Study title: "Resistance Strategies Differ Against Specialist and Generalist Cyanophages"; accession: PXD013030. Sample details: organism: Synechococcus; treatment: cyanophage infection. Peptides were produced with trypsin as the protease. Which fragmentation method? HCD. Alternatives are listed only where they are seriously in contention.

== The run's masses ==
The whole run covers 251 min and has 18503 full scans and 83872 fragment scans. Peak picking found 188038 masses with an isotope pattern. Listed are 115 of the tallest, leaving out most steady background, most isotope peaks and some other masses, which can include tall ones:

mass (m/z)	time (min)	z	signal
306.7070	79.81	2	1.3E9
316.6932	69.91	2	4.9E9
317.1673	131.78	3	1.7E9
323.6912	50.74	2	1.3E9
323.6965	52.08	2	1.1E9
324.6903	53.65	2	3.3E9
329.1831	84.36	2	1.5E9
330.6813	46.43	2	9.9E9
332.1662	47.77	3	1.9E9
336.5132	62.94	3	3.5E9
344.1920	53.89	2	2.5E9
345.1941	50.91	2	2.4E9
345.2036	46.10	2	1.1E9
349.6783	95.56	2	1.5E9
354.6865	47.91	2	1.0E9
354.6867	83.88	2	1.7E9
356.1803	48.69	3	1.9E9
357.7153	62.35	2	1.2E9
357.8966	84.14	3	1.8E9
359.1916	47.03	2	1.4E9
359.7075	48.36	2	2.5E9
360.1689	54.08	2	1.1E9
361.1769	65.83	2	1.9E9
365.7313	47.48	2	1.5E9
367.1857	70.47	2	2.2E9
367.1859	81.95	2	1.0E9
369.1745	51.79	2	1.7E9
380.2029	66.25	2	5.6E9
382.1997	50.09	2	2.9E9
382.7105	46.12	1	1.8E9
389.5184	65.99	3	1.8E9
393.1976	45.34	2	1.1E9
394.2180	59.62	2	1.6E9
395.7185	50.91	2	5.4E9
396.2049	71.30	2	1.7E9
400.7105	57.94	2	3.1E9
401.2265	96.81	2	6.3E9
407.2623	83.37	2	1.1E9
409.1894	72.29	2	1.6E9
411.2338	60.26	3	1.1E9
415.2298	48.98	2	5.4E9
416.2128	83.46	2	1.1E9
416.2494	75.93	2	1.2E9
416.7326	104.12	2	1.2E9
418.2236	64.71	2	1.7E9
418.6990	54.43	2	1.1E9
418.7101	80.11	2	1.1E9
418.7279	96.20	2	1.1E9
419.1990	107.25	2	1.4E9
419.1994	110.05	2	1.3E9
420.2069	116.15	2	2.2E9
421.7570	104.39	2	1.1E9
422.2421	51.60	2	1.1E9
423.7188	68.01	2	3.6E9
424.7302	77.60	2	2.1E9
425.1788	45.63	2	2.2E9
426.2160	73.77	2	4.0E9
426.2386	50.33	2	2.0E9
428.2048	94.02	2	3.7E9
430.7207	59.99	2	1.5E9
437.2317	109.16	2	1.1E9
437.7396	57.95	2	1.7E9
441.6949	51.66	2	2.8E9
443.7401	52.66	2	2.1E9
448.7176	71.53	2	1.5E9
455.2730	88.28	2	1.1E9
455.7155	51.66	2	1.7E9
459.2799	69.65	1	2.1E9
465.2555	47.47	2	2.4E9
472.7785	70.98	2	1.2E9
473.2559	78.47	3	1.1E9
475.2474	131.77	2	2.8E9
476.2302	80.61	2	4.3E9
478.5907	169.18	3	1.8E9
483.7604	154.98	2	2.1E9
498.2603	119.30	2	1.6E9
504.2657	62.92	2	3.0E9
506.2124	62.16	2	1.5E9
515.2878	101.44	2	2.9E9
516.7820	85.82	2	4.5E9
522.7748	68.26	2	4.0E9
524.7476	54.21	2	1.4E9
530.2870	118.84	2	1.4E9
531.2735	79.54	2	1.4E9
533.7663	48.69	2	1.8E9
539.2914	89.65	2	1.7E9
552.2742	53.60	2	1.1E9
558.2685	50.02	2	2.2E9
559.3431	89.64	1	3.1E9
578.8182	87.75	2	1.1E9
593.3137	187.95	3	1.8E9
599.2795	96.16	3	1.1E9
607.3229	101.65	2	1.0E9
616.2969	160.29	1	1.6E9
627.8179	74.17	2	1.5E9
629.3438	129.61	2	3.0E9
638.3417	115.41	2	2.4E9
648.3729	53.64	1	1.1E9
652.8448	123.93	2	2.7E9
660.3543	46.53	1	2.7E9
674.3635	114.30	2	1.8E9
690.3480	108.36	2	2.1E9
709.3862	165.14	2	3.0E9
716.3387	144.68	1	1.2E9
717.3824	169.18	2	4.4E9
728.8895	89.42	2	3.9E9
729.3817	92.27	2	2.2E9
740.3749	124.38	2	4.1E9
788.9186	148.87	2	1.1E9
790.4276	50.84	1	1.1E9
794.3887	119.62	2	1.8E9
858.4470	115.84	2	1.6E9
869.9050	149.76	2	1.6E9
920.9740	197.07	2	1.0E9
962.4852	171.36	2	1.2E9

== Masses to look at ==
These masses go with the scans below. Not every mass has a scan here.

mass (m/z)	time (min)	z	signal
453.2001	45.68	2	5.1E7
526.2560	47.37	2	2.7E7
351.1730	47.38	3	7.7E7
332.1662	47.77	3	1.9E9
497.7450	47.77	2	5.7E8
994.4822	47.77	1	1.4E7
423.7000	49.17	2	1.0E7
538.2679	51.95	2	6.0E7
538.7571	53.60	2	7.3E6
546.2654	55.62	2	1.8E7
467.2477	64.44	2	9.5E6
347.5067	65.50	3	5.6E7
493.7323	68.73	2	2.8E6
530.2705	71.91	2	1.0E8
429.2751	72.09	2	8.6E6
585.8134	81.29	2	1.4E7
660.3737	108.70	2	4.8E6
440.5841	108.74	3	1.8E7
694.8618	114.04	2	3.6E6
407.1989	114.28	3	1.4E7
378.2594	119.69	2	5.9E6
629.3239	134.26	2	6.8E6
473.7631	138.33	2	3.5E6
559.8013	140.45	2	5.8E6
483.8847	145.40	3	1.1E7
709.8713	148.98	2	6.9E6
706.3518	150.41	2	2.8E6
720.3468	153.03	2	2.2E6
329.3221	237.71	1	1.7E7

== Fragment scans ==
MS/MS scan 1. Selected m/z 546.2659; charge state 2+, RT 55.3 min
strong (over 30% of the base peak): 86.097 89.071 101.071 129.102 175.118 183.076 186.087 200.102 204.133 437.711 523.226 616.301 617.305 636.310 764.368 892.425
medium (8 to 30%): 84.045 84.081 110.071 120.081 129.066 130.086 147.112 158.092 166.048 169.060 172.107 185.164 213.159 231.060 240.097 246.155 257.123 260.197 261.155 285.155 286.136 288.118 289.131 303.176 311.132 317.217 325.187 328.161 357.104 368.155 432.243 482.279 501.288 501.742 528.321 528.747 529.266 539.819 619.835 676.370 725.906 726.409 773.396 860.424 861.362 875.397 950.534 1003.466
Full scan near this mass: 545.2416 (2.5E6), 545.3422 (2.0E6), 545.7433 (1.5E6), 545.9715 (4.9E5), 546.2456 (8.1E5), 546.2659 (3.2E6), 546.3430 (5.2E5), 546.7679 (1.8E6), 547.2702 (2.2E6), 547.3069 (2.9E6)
Best candidate: AQQQLNM[Dioxidation]AR - probable, 85%
Assigned peaks: [(84.045, "imm. Q-NH3"), (86.097, "imm. L/I"), (101.071, "imm. Q"), (158.092, "y1-NH3"), (172.107, "a2"), (175.118, "y1"), (183.076, "b2-NH3"), (200.102, "b2"), (246.155, "y2"), (311.132, "b3-NH3"), (328.161, "b3"), (523.226, "y4"), (636.310, "y5"), (764.368, "y6"), (875.397, "y7-NH3"), (892.425, "y7"), (1003.466, "y8-NH3")]

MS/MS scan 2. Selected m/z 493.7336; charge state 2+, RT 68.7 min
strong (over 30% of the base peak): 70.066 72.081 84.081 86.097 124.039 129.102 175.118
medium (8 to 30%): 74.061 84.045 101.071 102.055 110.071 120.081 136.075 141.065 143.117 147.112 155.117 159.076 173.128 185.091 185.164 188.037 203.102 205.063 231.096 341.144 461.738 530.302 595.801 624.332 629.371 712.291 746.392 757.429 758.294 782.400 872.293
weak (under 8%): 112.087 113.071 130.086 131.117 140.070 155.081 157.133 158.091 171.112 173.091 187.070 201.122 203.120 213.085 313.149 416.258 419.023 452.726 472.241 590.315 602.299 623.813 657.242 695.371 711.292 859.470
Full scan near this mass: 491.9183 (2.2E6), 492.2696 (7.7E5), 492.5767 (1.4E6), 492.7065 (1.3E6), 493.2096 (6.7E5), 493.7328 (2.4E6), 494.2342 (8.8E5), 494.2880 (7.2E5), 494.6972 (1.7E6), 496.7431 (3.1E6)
Best candidate: GM[Oxidation]SAGYSGIK - probable, 90%
Assigned peaks: [(84.081, "imm. K-NH3"), (86.097, "imm. L/I"), (129.102, "y1-H2O"), (130.086, "y1-NH3"), (136.075, "imm. Y"), (141.065, "b2-CH4SO"), (147.112, "y1"), (205.063, "b2"), (624.332, "y6"), (695.371, "y7"), (782.400, "y8")]

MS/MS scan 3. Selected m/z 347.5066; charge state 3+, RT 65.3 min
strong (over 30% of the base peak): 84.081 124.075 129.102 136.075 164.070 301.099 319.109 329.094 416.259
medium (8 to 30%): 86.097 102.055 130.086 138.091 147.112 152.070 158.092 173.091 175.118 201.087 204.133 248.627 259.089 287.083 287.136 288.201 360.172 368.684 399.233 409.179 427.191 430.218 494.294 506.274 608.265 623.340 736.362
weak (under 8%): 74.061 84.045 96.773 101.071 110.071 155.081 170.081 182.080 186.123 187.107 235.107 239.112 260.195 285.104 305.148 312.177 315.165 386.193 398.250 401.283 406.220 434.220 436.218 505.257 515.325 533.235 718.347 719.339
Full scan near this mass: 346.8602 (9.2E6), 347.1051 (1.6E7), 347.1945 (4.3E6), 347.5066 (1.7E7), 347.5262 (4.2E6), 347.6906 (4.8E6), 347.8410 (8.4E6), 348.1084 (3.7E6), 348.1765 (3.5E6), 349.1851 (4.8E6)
Best candidate: not identified

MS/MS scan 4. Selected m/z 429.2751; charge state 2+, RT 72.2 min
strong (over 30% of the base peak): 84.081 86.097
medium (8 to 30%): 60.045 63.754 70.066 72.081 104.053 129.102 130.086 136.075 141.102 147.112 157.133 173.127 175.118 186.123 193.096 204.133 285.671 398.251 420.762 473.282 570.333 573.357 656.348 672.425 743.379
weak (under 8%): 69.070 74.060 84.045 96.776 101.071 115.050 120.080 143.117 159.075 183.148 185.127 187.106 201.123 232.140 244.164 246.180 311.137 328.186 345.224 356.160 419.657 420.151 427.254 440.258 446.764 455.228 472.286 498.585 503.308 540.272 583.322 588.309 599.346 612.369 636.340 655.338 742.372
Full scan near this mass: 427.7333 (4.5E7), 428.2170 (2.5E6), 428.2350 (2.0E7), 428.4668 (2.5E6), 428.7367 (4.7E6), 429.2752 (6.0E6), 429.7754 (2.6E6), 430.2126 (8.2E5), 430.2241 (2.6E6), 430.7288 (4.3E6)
Best candidate: no reliable match

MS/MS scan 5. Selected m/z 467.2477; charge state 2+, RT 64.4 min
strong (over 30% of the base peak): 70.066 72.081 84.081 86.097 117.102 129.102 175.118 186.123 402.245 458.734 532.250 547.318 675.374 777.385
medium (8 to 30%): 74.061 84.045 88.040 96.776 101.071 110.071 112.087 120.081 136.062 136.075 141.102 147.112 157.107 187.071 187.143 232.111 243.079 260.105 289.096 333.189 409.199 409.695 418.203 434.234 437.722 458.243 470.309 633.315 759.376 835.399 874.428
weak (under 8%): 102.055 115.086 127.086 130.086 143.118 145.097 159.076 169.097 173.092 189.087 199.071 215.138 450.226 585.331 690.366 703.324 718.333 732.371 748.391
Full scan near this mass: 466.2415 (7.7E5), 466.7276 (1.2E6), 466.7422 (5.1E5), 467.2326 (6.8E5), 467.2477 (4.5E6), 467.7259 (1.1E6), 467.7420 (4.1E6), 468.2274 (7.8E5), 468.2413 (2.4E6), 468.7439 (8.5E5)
Best candidate: RPYDLNR - possible, 60%
Assigned peaks: [(70.066, "imm. P"), (86.097, "imm. L/I"), (88.040, "imm. D"), (112.087, "imm. R-NH3"), (136.075, "imm. Y"), (157.107, "y1-H2O"), (175.118, "y1"), (402.245, "y3"), (458.243, "prec-H2O++"), (458.734, "prec-NH3++"), (532.250, "b4"), (759.376, "b6"), (777.385, "y6")]
Another precursor seems to contribute: VC[Carbamidomethyl]QLTGTR [z=2] - b2 260.105, y3 333.189, y4 434.234, y5 547.318, y6 675.374

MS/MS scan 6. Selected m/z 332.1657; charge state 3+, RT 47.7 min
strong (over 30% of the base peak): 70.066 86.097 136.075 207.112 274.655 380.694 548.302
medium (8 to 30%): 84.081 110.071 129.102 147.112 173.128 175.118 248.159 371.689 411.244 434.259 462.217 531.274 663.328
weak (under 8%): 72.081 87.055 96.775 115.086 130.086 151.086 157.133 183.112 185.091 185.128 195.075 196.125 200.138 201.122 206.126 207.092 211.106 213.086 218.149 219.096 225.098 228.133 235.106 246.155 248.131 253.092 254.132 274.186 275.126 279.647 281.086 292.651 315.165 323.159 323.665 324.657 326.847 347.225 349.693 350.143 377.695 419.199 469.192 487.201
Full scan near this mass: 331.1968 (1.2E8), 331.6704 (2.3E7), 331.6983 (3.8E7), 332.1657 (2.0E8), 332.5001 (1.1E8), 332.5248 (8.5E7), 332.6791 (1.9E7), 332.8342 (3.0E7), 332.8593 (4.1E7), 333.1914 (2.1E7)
Best candidate: AYPDHHVR - confident, 99%
Assigned peaks: [(70.066, "imm. P"), (72.081, "imm. V"), (110.071, "imm. H"), (136.075, "imm. Y"), (175.118, "y1"), (185.091, "internal PD-CO"), (206.126, "y3++"), (207.112, "a2"), (213.086, "internal PD"), (225.098, "internal DH-CO"), (235.106, "b2"), (253.092, "internal DH"), (254.132, "y6+++"), (274.186, "y2"), (274.655, "y4++"), (323.159, "y5-H2O++"), (350.143, "internal PDH"), (371.689, "y6-H2O++"), (380.694, "y6++"), (411.244, "y3"), (487.201, "internal PDHH"), (531.274, "y4-NH3"), (548.302, "y4"), (663.328, "y5")]

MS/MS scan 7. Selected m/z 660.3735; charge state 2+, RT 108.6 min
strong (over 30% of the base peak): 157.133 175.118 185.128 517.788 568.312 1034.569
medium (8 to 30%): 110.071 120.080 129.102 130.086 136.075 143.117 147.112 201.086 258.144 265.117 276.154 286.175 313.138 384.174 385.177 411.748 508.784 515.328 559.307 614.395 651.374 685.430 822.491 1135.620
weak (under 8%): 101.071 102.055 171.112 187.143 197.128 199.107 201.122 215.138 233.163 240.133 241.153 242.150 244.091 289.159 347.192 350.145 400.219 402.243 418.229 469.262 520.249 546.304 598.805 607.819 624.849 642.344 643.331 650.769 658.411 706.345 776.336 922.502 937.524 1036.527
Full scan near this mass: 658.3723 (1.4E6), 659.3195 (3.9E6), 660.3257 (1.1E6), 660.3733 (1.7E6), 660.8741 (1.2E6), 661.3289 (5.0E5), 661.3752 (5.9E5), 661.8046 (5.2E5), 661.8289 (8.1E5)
Best candidate: AITPDHAVLINR - confident, 99%
Assigned peaks: [(110.071, "imm. H"), (143.117, "internal AV-CO"), (157.133, "a2"), (171.112, "internal AV"), (175.118, "y1"), (185.128, "b2"), (187.143, "internal IT-CO"), (197.128, "internal IT-H2O"), (199.107, "internal TP"), (215.138, "internal IT"), (286.175, "b3"), (289.159, "y2"), (350.145, "internal PDH"), (402.243, "y3"), (411.748, "y7++"), (469.262, "y8++"), (508.784, "y9-H2O++"), (515.328, "y4"), (517.788, "y9++"), (520.249, "internal PDHAV"), (559.307, "y10-H2O++"), (568.312, "y10++"), (614.395, "y5"), (624.849, "y11++"), (685.430, "y6"), (706.345, "b7"), (822.491, "y7"), (937.524, "y8"), (1034.569, "y9"), (1135.620, "y10")]

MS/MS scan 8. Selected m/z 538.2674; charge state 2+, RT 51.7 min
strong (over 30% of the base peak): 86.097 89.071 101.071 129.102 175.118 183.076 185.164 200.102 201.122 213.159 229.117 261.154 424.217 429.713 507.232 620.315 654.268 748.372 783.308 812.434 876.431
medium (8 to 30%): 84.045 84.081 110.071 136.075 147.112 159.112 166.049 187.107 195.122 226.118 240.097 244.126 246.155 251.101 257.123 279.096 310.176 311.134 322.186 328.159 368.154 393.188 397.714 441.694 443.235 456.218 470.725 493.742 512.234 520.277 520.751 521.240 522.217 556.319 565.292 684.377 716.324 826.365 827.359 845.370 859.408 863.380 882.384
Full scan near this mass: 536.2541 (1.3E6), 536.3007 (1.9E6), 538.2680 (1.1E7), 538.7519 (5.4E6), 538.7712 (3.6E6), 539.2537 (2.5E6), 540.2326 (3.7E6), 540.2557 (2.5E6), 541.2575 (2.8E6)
Relative to scan 1, this peptide measures about 16.00 Da lighter. Shared peaks include that scan's b2, b3, y1 and y2. Moved by the same mass: scan 1's y4 to 507.232, y5 to 620.315, y6 to 748.372, y7 to 876.431.
Best candidate: AQQQLNM[Oxidation]AR - confident, 99%
Assigned peaks: [(84.045, "imm. Q-NH3"), (86.097, "imm. L/I"), (101.071, "imm. Q"), (175.118, "y1"), (183.076, "b2-NH3"), (200.102, "b2"), (246.155, "y2"), (311.134, "b3-NH3"), (328.159, "b3"), (393.188, "y3"), (443.235, "y4-CH4SO"), (456.218, "b4"), (507.232, "y4"), (556.319, "y5-CH4SO"), (620.315, "y5"), (684.377, "y6-CH4SO"), (748.372, "y6"), (812.434, "y7-CH4SO"), (859.408, "y7-NH3"), (876.431, "y7")]

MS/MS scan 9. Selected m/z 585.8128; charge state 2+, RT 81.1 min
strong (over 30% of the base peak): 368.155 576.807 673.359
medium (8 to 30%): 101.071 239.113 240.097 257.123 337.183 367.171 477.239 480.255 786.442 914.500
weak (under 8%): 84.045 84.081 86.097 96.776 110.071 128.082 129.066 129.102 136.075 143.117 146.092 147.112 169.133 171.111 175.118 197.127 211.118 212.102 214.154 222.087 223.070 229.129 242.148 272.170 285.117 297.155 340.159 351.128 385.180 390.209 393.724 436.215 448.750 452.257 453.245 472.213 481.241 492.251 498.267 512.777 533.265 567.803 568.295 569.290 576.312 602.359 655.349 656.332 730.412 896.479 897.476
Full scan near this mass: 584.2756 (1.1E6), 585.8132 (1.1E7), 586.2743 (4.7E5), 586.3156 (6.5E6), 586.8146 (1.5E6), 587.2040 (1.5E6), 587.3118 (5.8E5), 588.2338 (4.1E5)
Best candidate: QQQLPVSTNR - confident, 99%
Assigned peaks: [(84.045, "imm. Q-NH3"), (86.097, "imm. L/I"), (101.071, "a1"), (169.133, "internal PV-CO"), (175.118, "y1"), (197.127, "internal PV"), (214.154, "internal QL-CO"), (229.129, "a2"), (239.113, "b2-H2O"), (240.097, "b2-NH3"), (242.148, "internal QL"), (257.123, "b2"), (337.183, "y6++"), (367.171, "b3-H2O"), (368.155, "b3-NH3"), (385.180, "b3"), (390.209, "y3"), (393.724, "y7++"), (448.750, "y8-H2O++"), (477.239, "y4"), (480.255, "b4-H2O"), (481.241, "b4-NH3"), (498.267, "b4"), (512.777, "y9-H2O++"), (576.312, "y5"), (576.807, "prec-H2O++"), (655.349, "y6-H2O"), (656.332, "y6-NH3"), (673.359, "y6"), (786.442, "y7"), (897.476, "y8-NH3"), (914.500, "y8")]

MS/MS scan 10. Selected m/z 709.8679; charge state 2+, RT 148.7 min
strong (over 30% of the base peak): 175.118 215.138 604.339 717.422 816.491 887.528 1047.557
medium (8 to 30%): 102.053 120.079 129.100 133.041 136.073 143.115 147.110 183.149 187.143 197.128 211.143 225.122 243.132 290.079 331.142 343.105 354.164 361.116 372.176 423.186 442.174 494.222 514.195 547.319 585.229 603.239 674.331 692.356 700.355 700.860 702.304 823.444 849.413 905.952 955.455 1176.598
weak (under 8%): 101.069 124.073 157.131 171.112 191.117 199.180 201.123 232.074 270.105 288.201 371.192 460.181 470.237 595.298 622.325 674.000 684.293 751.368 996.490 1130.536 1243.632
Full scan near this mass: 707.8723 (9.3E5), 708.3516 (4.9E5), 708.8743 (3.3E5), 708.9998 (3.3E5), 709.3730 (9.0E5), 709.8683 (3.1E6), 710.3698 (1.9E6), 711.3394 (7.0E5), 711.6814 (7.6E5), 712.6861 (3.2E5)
Best candidate: ELEC[Carbamidomethyl]AVLGGTTLR - confident, 99%
Assigned peaks: [(102.053, "a1"), (171.112, "internal AV"), (175.118, "y1"), (215.138, "a2"), (225.122, "b2-H2O"), (232.074, "internal C[Carbamidomethyl]A"), (243.132, "b2"), (288.201, "y2"), (290.079, "internal EC[Carbamidomethyl]"), (331.142, "internal C[Carbamidomethyl]AV"), (343.105, "internal EC[Carbamidomethyl]A-H2O"), (354.164, "b3-H2O"), (361.116, "internal EC[Carbamidomethyl]A"), (372.176, "b3"), (460.181, "internal EC[Carbamidomethyl]AV"), (514.195, "b4-H2O"), (547.319, "y5"), (585.229, "b5-H2O"), (603.239, "b5"), (604.339, "y6"), (684.293, "b6-H2O"), (700.860, "prec-H2O++"), (702.304, "b6"), (717.422, "y7"), (816.491, "y8"), (887.528, "y9"), (1047.557, "y10"), (1176.598, "y11")]

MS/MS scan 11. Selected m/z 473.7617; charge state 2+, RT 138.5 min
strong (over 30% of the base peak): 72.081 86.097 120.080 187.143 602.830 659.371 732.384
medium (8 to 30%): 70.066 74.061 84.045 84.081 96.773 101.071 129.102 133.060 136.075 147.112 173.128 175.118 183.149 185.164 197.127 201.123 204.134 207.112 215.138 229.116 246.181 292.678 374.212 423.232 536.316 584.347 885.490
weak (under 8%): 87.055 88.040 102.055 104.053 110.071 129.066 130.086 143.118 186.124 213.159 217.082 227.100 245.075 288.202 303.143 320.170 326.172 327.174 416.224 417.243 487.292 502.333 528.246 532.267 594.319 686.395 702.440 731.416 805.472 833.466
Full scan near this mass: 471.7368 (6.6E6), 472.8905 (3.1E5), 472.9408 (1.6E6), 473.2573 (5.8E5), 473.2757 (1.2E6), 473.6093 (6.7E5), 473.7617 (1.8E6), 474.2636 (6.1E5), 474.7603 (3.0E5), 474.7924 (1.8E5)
Best candidate: TLSIDELR - confident, 99%
Assigned peaks: [(74.061, "a1"), (84.045, "imm. E-H2O"), (86.097, "imm. L/I"), (88.040, "imm. D"), (102.055, "imm. E"), (175.118, "y1"), (187.143, "a2"), (197.127, "b2-H2O"), (215.138, "b2"), (288.202, "y2"), (417.243, "y3"), (423.232, "y7++"), (532.267, "y4"), (732.384, "y6")]

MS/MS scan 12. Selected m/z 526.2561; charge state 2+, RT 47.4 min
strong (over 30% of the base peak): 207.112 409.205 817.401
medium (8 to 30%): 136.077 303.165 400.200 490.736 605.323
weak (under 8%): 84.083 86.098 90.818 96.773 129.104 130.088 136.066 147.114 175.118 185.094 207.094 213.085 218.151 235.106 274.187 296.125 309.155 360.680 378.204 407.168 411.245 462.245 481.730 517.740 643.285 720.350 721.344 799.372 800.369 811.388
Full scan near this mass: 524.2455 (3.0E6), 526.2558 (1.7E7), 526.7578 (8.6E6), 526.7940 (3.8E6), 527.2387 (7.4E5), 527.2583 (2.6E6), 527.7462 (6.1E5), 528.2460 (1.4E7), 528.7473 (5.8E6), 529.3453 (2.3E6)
Compared with scan 6, the neutral mass is about 57.02 Da heavier. Recurring here: scan 6's b2, y1, y2 and y3. Moved by the same mass, divided by the ion's charge: that scan's y4 to 605.323, y4++ to 303.165, y5 to 720.350, y6++ to 409.205.
Best candidate: AYPDH[Carbamidomethyl]HVR - likely, 70%
Assigned peaks: [(136.077, "imm. Y"), (175.118, "y1"), (207.112, "a2"), (213.085, "internal PD"), (235.106, "b2"), (274.187, "y2"), (303.165, "y4++"), (360.680, "y5++"), (400.200, "y6-H2O++"), (407.168, "internal PDH[Carbamidomethyl]"), (409.205, "y6++"), (411.245, "y3"), (481.730, "y7-H2O++"), (490.736, "y7++"), (517.740, "prec-NH3++"), (605.323, "y4"), (720.350, "y5"), (800.369, "y6-NH3"), (817.401, "y6")]

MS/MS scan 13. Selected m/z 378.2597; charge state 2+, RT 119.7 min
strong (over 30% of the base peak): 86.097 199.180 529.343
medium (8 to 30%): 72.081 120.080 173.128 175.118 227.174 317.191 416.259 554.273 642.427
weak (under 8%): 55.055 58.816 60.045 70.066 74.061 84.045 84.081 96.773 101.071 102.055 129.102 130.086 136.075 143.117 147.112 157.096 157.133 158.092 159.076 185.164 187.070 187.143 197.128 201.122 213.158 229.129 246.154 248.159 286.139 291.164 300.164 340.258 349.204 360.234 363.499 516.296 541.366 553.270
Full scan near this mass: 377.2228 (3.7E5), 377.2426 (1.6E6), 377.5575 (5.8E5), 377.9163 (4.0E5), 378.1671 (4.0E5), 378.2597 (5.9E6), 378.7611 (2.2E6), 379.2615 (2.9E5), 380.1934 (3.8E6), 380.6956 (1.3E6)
Best candidate: LLLVAAR - confident, 99%
Assigned peaks: [(72.081, "imm. V"), (86.097, "imm. L/I"), (158.092, "y1-NH3"), (175.118, "y1"), (185.164, "internal LV-CO"), (199.180, "a2"), (213.158, "internal LV"), (227.174, "b2"), (229.129, "y2-NH3"), (246.154, "y2"), (300.164, "y3-NH3"), (317.191, "y3"), (340.258, "b3"), (416.259, "y4"), (529.343, "y5"), (642.427, "y6")]

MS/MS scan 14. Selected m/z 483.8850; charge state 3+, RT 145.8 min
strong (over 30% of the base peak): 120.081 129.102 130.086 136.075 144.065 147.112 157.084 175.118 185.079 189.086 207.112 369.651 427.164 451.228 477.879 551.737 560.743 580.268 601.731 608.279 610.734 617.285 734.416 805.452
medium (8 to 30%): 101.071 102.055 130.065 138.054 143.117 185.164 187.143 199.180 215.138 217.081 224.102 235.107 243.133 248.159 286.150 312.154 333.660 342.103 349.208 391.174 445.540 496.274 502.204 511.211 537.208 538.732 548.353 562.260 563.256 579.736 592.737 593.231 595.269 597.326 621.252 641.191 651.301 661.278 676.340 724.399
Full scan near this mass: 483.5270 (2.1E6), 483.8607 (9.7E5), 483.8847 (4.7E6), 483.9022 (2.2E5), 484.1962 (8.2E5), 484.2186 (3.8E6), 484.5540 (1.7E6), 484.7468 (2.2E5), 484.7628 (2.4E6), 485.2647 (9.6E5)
Best candidate: DTLVVGDDTFTTK, carrying a calcium ion in place of two protons (+37.947 Da) at an undetermined site - probable, 90%
Assigned peaks: [(120.081, "imm. F"), (129.102, "y1-H2O"), (130.086, "y1-NH3"), (147.112, "y1"), (189.086, "a2"), (217.081, "b2"), (248.159, "y2"), (312.154, "b3-H2O"), (349.208, "y3"), (445.540, "y12+++"), (477.879, "prec-H2O+++"), (496.274, "y4"), (502.204, "y9-H2O++"), (511.211, "y9++"), (551.737, "y10-H2O++"), (560.743, "y10++"), (597.326, "y5"), (608.279, "y11-H2O++"), (617.285, "y11++")]

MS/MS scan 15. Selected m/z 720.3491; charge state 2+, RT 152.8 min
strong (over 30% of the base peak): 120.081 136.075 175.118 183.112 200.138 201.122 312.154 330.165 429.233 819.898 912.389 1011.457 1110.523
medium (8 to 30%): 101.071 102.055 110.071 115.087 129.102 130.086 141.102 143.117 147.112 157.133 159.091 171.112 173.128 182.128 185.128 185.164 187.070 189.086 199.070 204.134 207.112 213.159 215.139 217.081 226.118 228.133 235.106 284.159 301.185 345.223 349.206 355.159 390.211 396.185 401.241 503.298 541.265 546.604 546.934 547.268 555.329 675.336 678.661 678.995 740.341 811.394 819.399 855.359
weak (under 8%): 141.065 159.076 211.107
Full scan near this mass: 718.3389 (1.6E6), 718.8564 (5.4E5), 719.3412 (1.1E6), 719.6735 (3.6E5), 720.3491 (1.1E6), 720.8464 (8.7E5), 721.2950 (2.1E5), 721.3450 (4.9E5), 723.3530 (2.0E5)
Compared with scan 14, the neutral mass is about 9.95 Da lighter. Recurring here: scan 14's b2, y1 and y3.
Best candidate: DTLVVGDDT[Formyl]FTTK - likely, 80%
Assigned peaks: [(120.081, "imm. F"), (129.102, "y1-H2O"), (130.086, "y1-NH3"), (147.112, "y1"), (185.164, "internal LV-CO"), (189.086, "a2"), (199.070, "b2-H2O"), (213.159, "internal LV"), (215.139, "internal TL"), (217.081, "b2"), (312.154, "b3-H2O"), (330.165, "b3"), (349.206, "y3"), (429.233, "b4"), (740.341, "y6"), (912.389, "y8"), (1011.457, "y9"), (1110.523, "y10")]

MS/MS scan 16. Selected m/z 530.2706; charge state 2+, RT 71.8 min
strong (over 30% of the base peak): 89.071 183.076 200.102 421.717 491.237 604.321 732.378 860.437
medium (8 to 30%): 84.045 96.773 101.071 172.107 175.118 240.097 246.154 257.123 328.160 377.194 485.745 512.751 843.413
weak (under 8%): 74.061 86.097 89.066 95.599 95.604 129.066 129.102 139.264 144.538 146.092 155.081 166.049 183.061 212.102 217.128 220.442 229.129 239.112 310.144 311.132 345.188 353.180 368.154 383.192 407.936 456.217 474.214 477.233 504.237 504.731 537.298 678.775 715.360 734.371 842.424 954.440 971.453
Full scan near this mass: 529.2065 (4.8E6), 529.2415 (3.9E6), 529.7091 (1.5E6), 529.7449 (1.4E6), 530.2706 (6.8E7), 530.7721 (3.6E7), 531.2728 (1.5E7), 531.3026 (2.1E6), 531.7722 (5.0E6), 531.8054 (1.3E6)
Against scan 8, the neutral mass is about 15.99 Da lighter. Shared peaks include scan 8's b2, b3, b4, y1 and y2. Moved by the same mass: scan 8's y3 to 377.194, y4 to 491.237, y5 to 604.321, y6 to 732.378, y7 to 860.437.
Best candidate: AQQQLNMAR - confident, 99%
Assigned peaks: [(84.045, "imm. Q-NH3"), (86.097, "imm. L/I"), (101.071, "imm. Q"), (172.107, "a2"), (175.118, "y1"), (183.076, "b2-NH3"), (200.102, "b2"), (229.129, "y2-NH3"), (246.154, "y2"), (257.123, "internal QQ"), (311.132, "b3-NH3"), (328.160, "b3"), (377.194, "y3"), (456.217, "b4"), (474.214, "y4-NH3"), (491.237, "y4"), (604.321, "y5"), (732.378, "y6"), (843.413, "y7-NH3"), (860.437, "y7")]

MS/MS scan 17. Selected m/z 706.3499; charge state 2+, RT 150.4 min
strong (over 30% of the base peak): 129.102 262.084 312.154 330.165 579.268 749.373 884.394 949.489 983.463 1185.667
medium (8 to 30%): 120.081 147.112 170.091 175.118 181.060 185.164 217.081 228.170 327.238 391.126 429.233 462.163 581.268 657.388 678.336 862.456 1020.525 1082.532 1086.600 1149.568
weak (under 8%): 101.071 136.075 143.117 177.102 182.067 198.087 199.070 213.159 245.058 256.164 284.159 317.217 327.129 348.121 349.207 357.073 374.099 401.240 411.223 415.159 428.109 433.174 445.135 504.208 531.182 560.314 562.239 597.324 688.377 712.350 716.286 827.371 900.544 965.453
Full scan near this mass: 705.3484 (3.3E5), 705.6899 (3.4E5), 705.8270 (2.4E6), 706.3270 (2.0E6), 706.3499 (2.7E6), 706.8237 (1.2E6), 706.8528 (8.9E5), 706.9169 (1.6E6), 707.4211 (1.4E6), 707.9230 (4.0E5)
Against scan 14, the neutral mass is about 37.95 Da lighter. Recurring here: scan 14's b2, y1, y3 and y5.
Best candidate: DTLVVGDDTFTTK - confident, 99%
Assigned peaks: [(120.081, "imm. F"), (129.102, "y1-H2O"), (147.112, "y1"), (199.070, "b2-H2O"), (217.081, "b2"), (256.164, "internal VVG"), (312.154, "b3-H2O"), (330.165, "b3"), (349.207, "y3"), (401.240, "a4"), (411.223, "b4-H2O"), (429.233, "b4"), (597.324, "y5"), (712.350, "y6"), (827.371, "y7"), (884.394, "y8"), (965.453, "y9-H2O"), (983.463, "y9"), (1082.532, "y10")]
Another precursor seems to contribute: NM[Oxidation]EASLAVPC[Carbamidomethyl]FR [z=2] - y1 175.118, b2 262.084, b3 391.126, b4 462.163, y4 579.268, y5 678.336, y6 749.373, y7 862.456, y8 949.489, y9 1020.525, y10 1149.568

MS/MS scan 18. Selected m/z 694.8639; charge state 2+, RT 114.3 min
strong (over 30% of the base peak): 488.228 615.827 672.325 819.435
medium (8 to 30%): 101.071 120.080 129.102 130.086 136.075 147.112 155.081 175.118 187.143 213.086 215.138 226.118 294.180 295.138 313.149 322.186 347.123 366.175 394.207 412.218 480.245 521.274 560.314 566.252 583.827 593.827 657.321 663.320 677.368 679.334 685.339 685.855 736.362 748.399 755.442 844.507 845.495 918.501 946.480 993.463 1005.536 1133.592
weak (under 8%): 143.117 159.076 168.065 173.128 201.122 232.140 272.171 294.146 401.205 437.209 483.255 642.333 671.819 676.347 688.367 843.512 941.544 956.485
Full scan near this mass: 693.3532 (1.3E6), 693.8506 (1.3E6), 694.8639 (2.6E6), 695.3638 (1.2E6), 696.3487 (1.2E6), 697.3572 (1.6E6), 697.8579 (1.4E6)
Best candidate: GTPGASVAAGVNLM[Oxidation]K - confident, 99%
Assigned peaks: [(129.102, "y1-H2O"), (130.086, "y1-NH3"), (147.112, "y1"), (159.076, "b2"), (226.118, "internal PGA"), (294.146, "y2"), (295.138, "b4-H2O"), (313.149, "b4"), (366.175, "b5-H2O"), (412.218, "internal PGASV"), (483.255, "internal PGASVA"), (521.274, "y4"), (583.827, "y13-CH4SO++"), (615.827, "y13++"), (677.368, "y6"), (685.855, "prec-H2O++"), (748.399, "y7"), (755.442, "y8-CH4SO"), (819.435, "y8"), (918.501, "y9"), (941.544, "y10-CH4SO"), (1005.536, "y10"), (1133.592, "y12")]

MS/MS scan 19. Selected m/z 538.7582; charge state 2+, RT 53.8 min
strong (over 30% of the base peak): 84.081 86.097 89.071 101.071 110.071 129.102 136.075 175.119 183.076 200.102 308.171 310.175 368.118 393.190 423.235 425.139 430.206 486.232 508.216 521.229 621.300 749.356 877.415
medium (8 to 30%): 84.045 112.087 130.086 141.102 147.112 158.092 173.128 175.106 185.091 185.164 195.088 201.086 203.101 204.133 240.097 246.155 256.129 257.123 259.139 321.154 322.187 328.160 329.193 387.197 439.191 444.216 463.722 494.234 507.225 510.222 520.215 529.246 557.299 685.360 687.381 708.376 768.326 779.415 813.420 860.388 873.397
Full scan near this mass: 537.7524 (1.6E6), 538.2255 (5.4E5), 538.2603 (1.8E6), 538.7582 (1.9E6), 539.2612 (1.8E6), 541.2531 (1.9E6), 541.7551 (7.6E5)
Relative to scan 8, this peptide measures about 0.98 Da heavier. The peaks in common include scan 8's b2, b3, y1, y2 and y3. Moved by the same mass: that scan's y4 to 508.216, y5 to 621.300, y6 to 749.356, y7 to 877.415.
Best candidate: AQQQLN[Deamidated]M[Oxidation]AR - confident, 99%
Assigned peaks: [(84.045, "imm. Q-NH3"), (86.097, "imm. L/I"), (101.071, "imm. Q"), (112.087, "imm. R-NH3"), (158.092, "y1-NH3"), (175.119, "y1"), (183.076, "b2-NH3"), (200.102, "b2"), (246.155, "y2"), (328.160, "b3"), (329.193, "y3-CH4SO"), (393.190, "y3"), (439.191, "b4-NH3"), (444.216, "y4-CH4SO"), (508.216, "y4"), (557.299, "y5-CH4SO"), (621.300, "y5"), (685.360, "y6-CH4SO"), (749.356, "y6"), (813.420, "y7-CH4SO"), (860.388, "y7-NH3"), (877.415, "y7")]

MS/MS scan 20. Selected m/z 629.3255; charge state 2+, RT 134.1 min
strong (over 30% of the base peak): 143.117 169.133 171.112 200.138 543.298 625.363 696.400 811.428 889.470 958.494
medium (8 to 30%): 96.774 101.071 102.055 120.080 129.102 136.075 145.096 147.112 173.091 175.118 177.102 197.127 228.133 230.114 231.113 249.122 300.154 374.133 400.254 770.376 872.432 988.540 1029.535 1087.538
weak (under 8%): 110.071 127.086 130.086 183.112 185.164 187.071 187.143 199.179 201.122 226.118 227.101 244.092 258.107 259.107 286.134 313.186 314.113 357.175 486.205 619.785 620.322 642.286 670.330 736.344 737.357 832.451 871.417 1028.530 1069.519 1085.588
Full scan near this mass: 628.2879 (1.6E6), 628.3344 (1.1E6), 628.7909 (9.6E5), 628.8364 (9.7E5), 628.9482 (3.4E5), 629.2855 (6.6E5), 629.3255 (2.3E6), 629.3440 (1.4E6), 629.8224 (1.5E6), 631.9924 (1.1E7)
Best candidate: GIEFDAPQGPVK - confident, 99%
Assigned peaks: [(101.071, "imm. Q"), (102.055, "imm. E"), (120.080, "imm. F"), (129.102, "y1-H2O"), (130.086, "y1-NH3"), (143.117, "a2"), (147.112, "y1"), (169.133, "internal PV-CO"), (171.112, "b2"), (187.071, "internal DA"), (197.127, "internal PV"), (226.118, "internal PQ"), (300.154, "b3"), (313.186, "y6++"), (400.254, "y4"), (620.322, "prec-H2O++"), (625.363, "y6"), (696.400, "y7"), (811.428, "y8"), (958.494, "y9"), (1069.519, "y10-H2O"), (1087.538, "y10")]

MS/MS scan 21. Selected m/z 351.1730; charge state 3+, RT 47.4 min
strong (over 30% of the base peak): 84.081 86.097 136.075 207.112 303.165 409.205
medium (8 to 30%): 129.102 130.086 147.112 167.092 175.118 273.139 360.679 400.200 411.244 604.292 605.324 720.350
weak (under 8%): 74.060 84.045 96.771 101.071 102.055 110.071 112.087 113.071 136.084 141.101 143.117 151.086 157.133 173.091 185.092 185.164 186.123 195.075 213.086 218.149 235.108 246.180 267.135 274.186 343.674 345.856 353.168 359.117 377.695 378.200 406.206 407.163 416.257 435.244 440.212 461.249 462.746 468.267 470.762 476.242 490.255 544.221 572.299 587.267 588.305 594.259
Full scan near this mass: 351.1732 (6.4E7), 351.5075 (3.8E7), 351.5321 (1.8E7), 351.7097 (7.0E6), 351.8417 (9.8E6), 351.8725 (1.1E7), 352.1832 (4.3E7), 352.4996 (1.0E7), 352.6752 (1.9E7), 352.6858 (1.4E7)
Against scan 6, the neutral mass is about 57.02 Da heavier. Shared peaks include scan 6's b2, y1, y2 and y3. Shifted by that mass, divided by the ion's charge: scan 6's y4 to 605.324, y4++ to 303.165, y5 to 720.350, y6++ to 409.205, y6+++ to 273.139.
Best candidate: AYPDH[Carbamidomethyl]HVR - possible, 50%; else AYPDHH[Carbamidomethyl]VR - unlikely, 20%
The peaks do not settle the modification site.
Assigned peaks (first sequence): [(110.071, "imm. H"), (112.087, "imm. R-NH3"), (136.075, "imm. Y"), (175.118, "y1"), (185.092, "internal PD-CO"), (207.112, "a2"), (213.086, "internal PD"), (235.108, "b2"), (273.139, "y6+++"), (274.186, "y2"), (303.165, "y4++"), (360.679, "y5++"), (400.200, "y6-H2O++"), (407.163, "internal PDH[Carbamidomethyl]"), (409.205, "y6++"), (411.244, "y3"), (544.221, "internal PDH[Carbamidomethyl]H"), (605.324, "y4"), (720.350, "y5")]

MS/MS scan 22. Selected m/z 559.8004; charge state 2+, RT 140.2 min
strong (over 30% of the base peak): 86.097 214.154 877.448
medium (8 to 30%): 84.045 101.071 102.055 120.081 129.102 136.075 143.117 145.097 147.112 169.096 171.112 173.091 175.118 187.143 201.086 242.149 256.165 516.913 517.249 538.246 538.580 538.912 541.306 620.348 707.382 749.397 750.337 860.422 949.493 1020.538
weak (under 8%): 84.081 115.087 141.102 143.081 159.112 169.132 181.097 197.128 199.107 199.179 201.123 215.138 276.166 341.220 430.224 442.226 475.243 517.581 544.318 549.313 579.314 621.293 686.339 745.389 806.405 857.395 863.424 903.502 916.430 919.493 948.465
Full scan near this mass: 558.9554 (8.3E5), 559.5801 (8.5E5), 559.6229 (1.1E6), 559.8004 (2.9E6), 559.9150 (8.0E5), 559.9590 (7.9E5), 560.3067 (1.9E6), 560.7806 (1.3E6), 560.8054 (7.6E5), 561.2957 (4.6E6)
Best candidate: AALLEAVEM[Oxidation]R - probable, 90%
Assigned peaks: [(84.045, "imm. E-H2O"), (86.097, "imm. L/I"), (102.055, "imm. E"), (115.087, "a2"), (143.081, "b2"), (175.118, "y1"), (256.165, "b3"), (621.293, "y5"), (686.339, "y6-CH4SO"), (750.337, "y6"), (863.424, "y7")]

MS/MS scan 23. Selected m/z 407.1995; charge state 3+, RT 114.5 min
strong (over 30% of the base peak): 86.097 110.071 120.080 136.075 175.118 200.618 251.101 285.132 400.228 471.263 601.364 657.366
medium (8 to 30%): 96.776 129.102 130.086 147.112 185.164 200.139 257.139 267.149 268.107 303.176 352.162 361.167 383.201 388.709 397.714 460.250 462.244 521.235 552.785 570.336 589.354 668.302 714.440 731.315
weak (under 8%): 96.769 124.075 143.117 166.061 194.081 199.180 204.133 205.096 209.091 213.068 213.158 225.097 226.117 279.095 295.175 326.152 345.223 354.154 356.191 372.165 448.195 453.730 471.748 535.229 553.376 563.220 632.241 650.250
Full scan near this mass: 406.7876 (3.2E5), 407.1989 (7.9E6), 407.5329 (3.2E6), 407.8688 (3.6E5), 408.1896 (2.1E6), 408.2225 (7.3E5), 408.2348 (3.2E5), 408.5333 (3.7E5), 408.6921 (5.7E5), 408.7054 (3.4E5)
Best candidate: no reliable match

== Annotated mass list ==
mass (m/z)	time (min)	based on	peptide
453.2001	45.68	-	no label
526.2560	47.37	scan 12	AYPDH[Carbamidomethyl]HVR (uncertain)
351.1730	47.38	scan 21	AYPDH[Carbamidomethyl]HVR (uncertain)
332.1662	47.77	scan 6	AYPDHHVR
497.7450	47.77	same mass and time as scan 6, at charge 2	AYPDHHVR
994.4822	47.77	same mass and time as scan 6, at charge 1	AYPDHHVR
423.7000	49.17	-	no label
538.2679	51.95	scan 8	AQQQLNM[Oxidation]AR
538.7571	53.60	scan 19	AQQQLN[Deamidated]M[Oxidation]AR
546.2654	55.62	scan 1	AQQQLNM[Dioxidation]AR
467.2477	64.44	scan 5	RPYDLNR (uncertain)
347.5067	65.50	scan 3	no label
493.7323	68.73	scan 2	GM[Oxidation]SAGYSGIK
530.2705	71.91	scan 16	AQQQLNMAR
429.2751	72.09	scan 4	no label
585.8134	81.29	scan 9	QQQLPVSTNR
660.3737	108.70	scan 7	AITPDHAVLINR
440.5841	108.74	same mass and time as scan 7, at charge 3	AITPDHAVLINR
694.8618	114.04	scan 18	GTPGASVAAGVNLM[Oxidation]K
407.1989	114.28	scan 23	no label
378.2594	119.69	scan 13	LLLVAAR
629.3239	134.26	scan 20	GIEFDAPQGPVK
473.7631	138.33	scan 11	TLSIDELR
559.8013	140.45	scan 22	AALLEAVEM[Oxidation]R
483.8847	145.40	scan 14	DTLVVGDDTFTTK and a calcium ion in place of two protons (+37.947 Da), position not fixed by the fragments
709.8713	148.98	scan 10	ELEC[Carbamidomethyl]AVLGGTTLR
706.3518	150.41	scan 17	DTLVVGDDTFTTK
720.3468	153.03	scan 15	DTLVVGDDT[Formyl]FTTK (uncertain)
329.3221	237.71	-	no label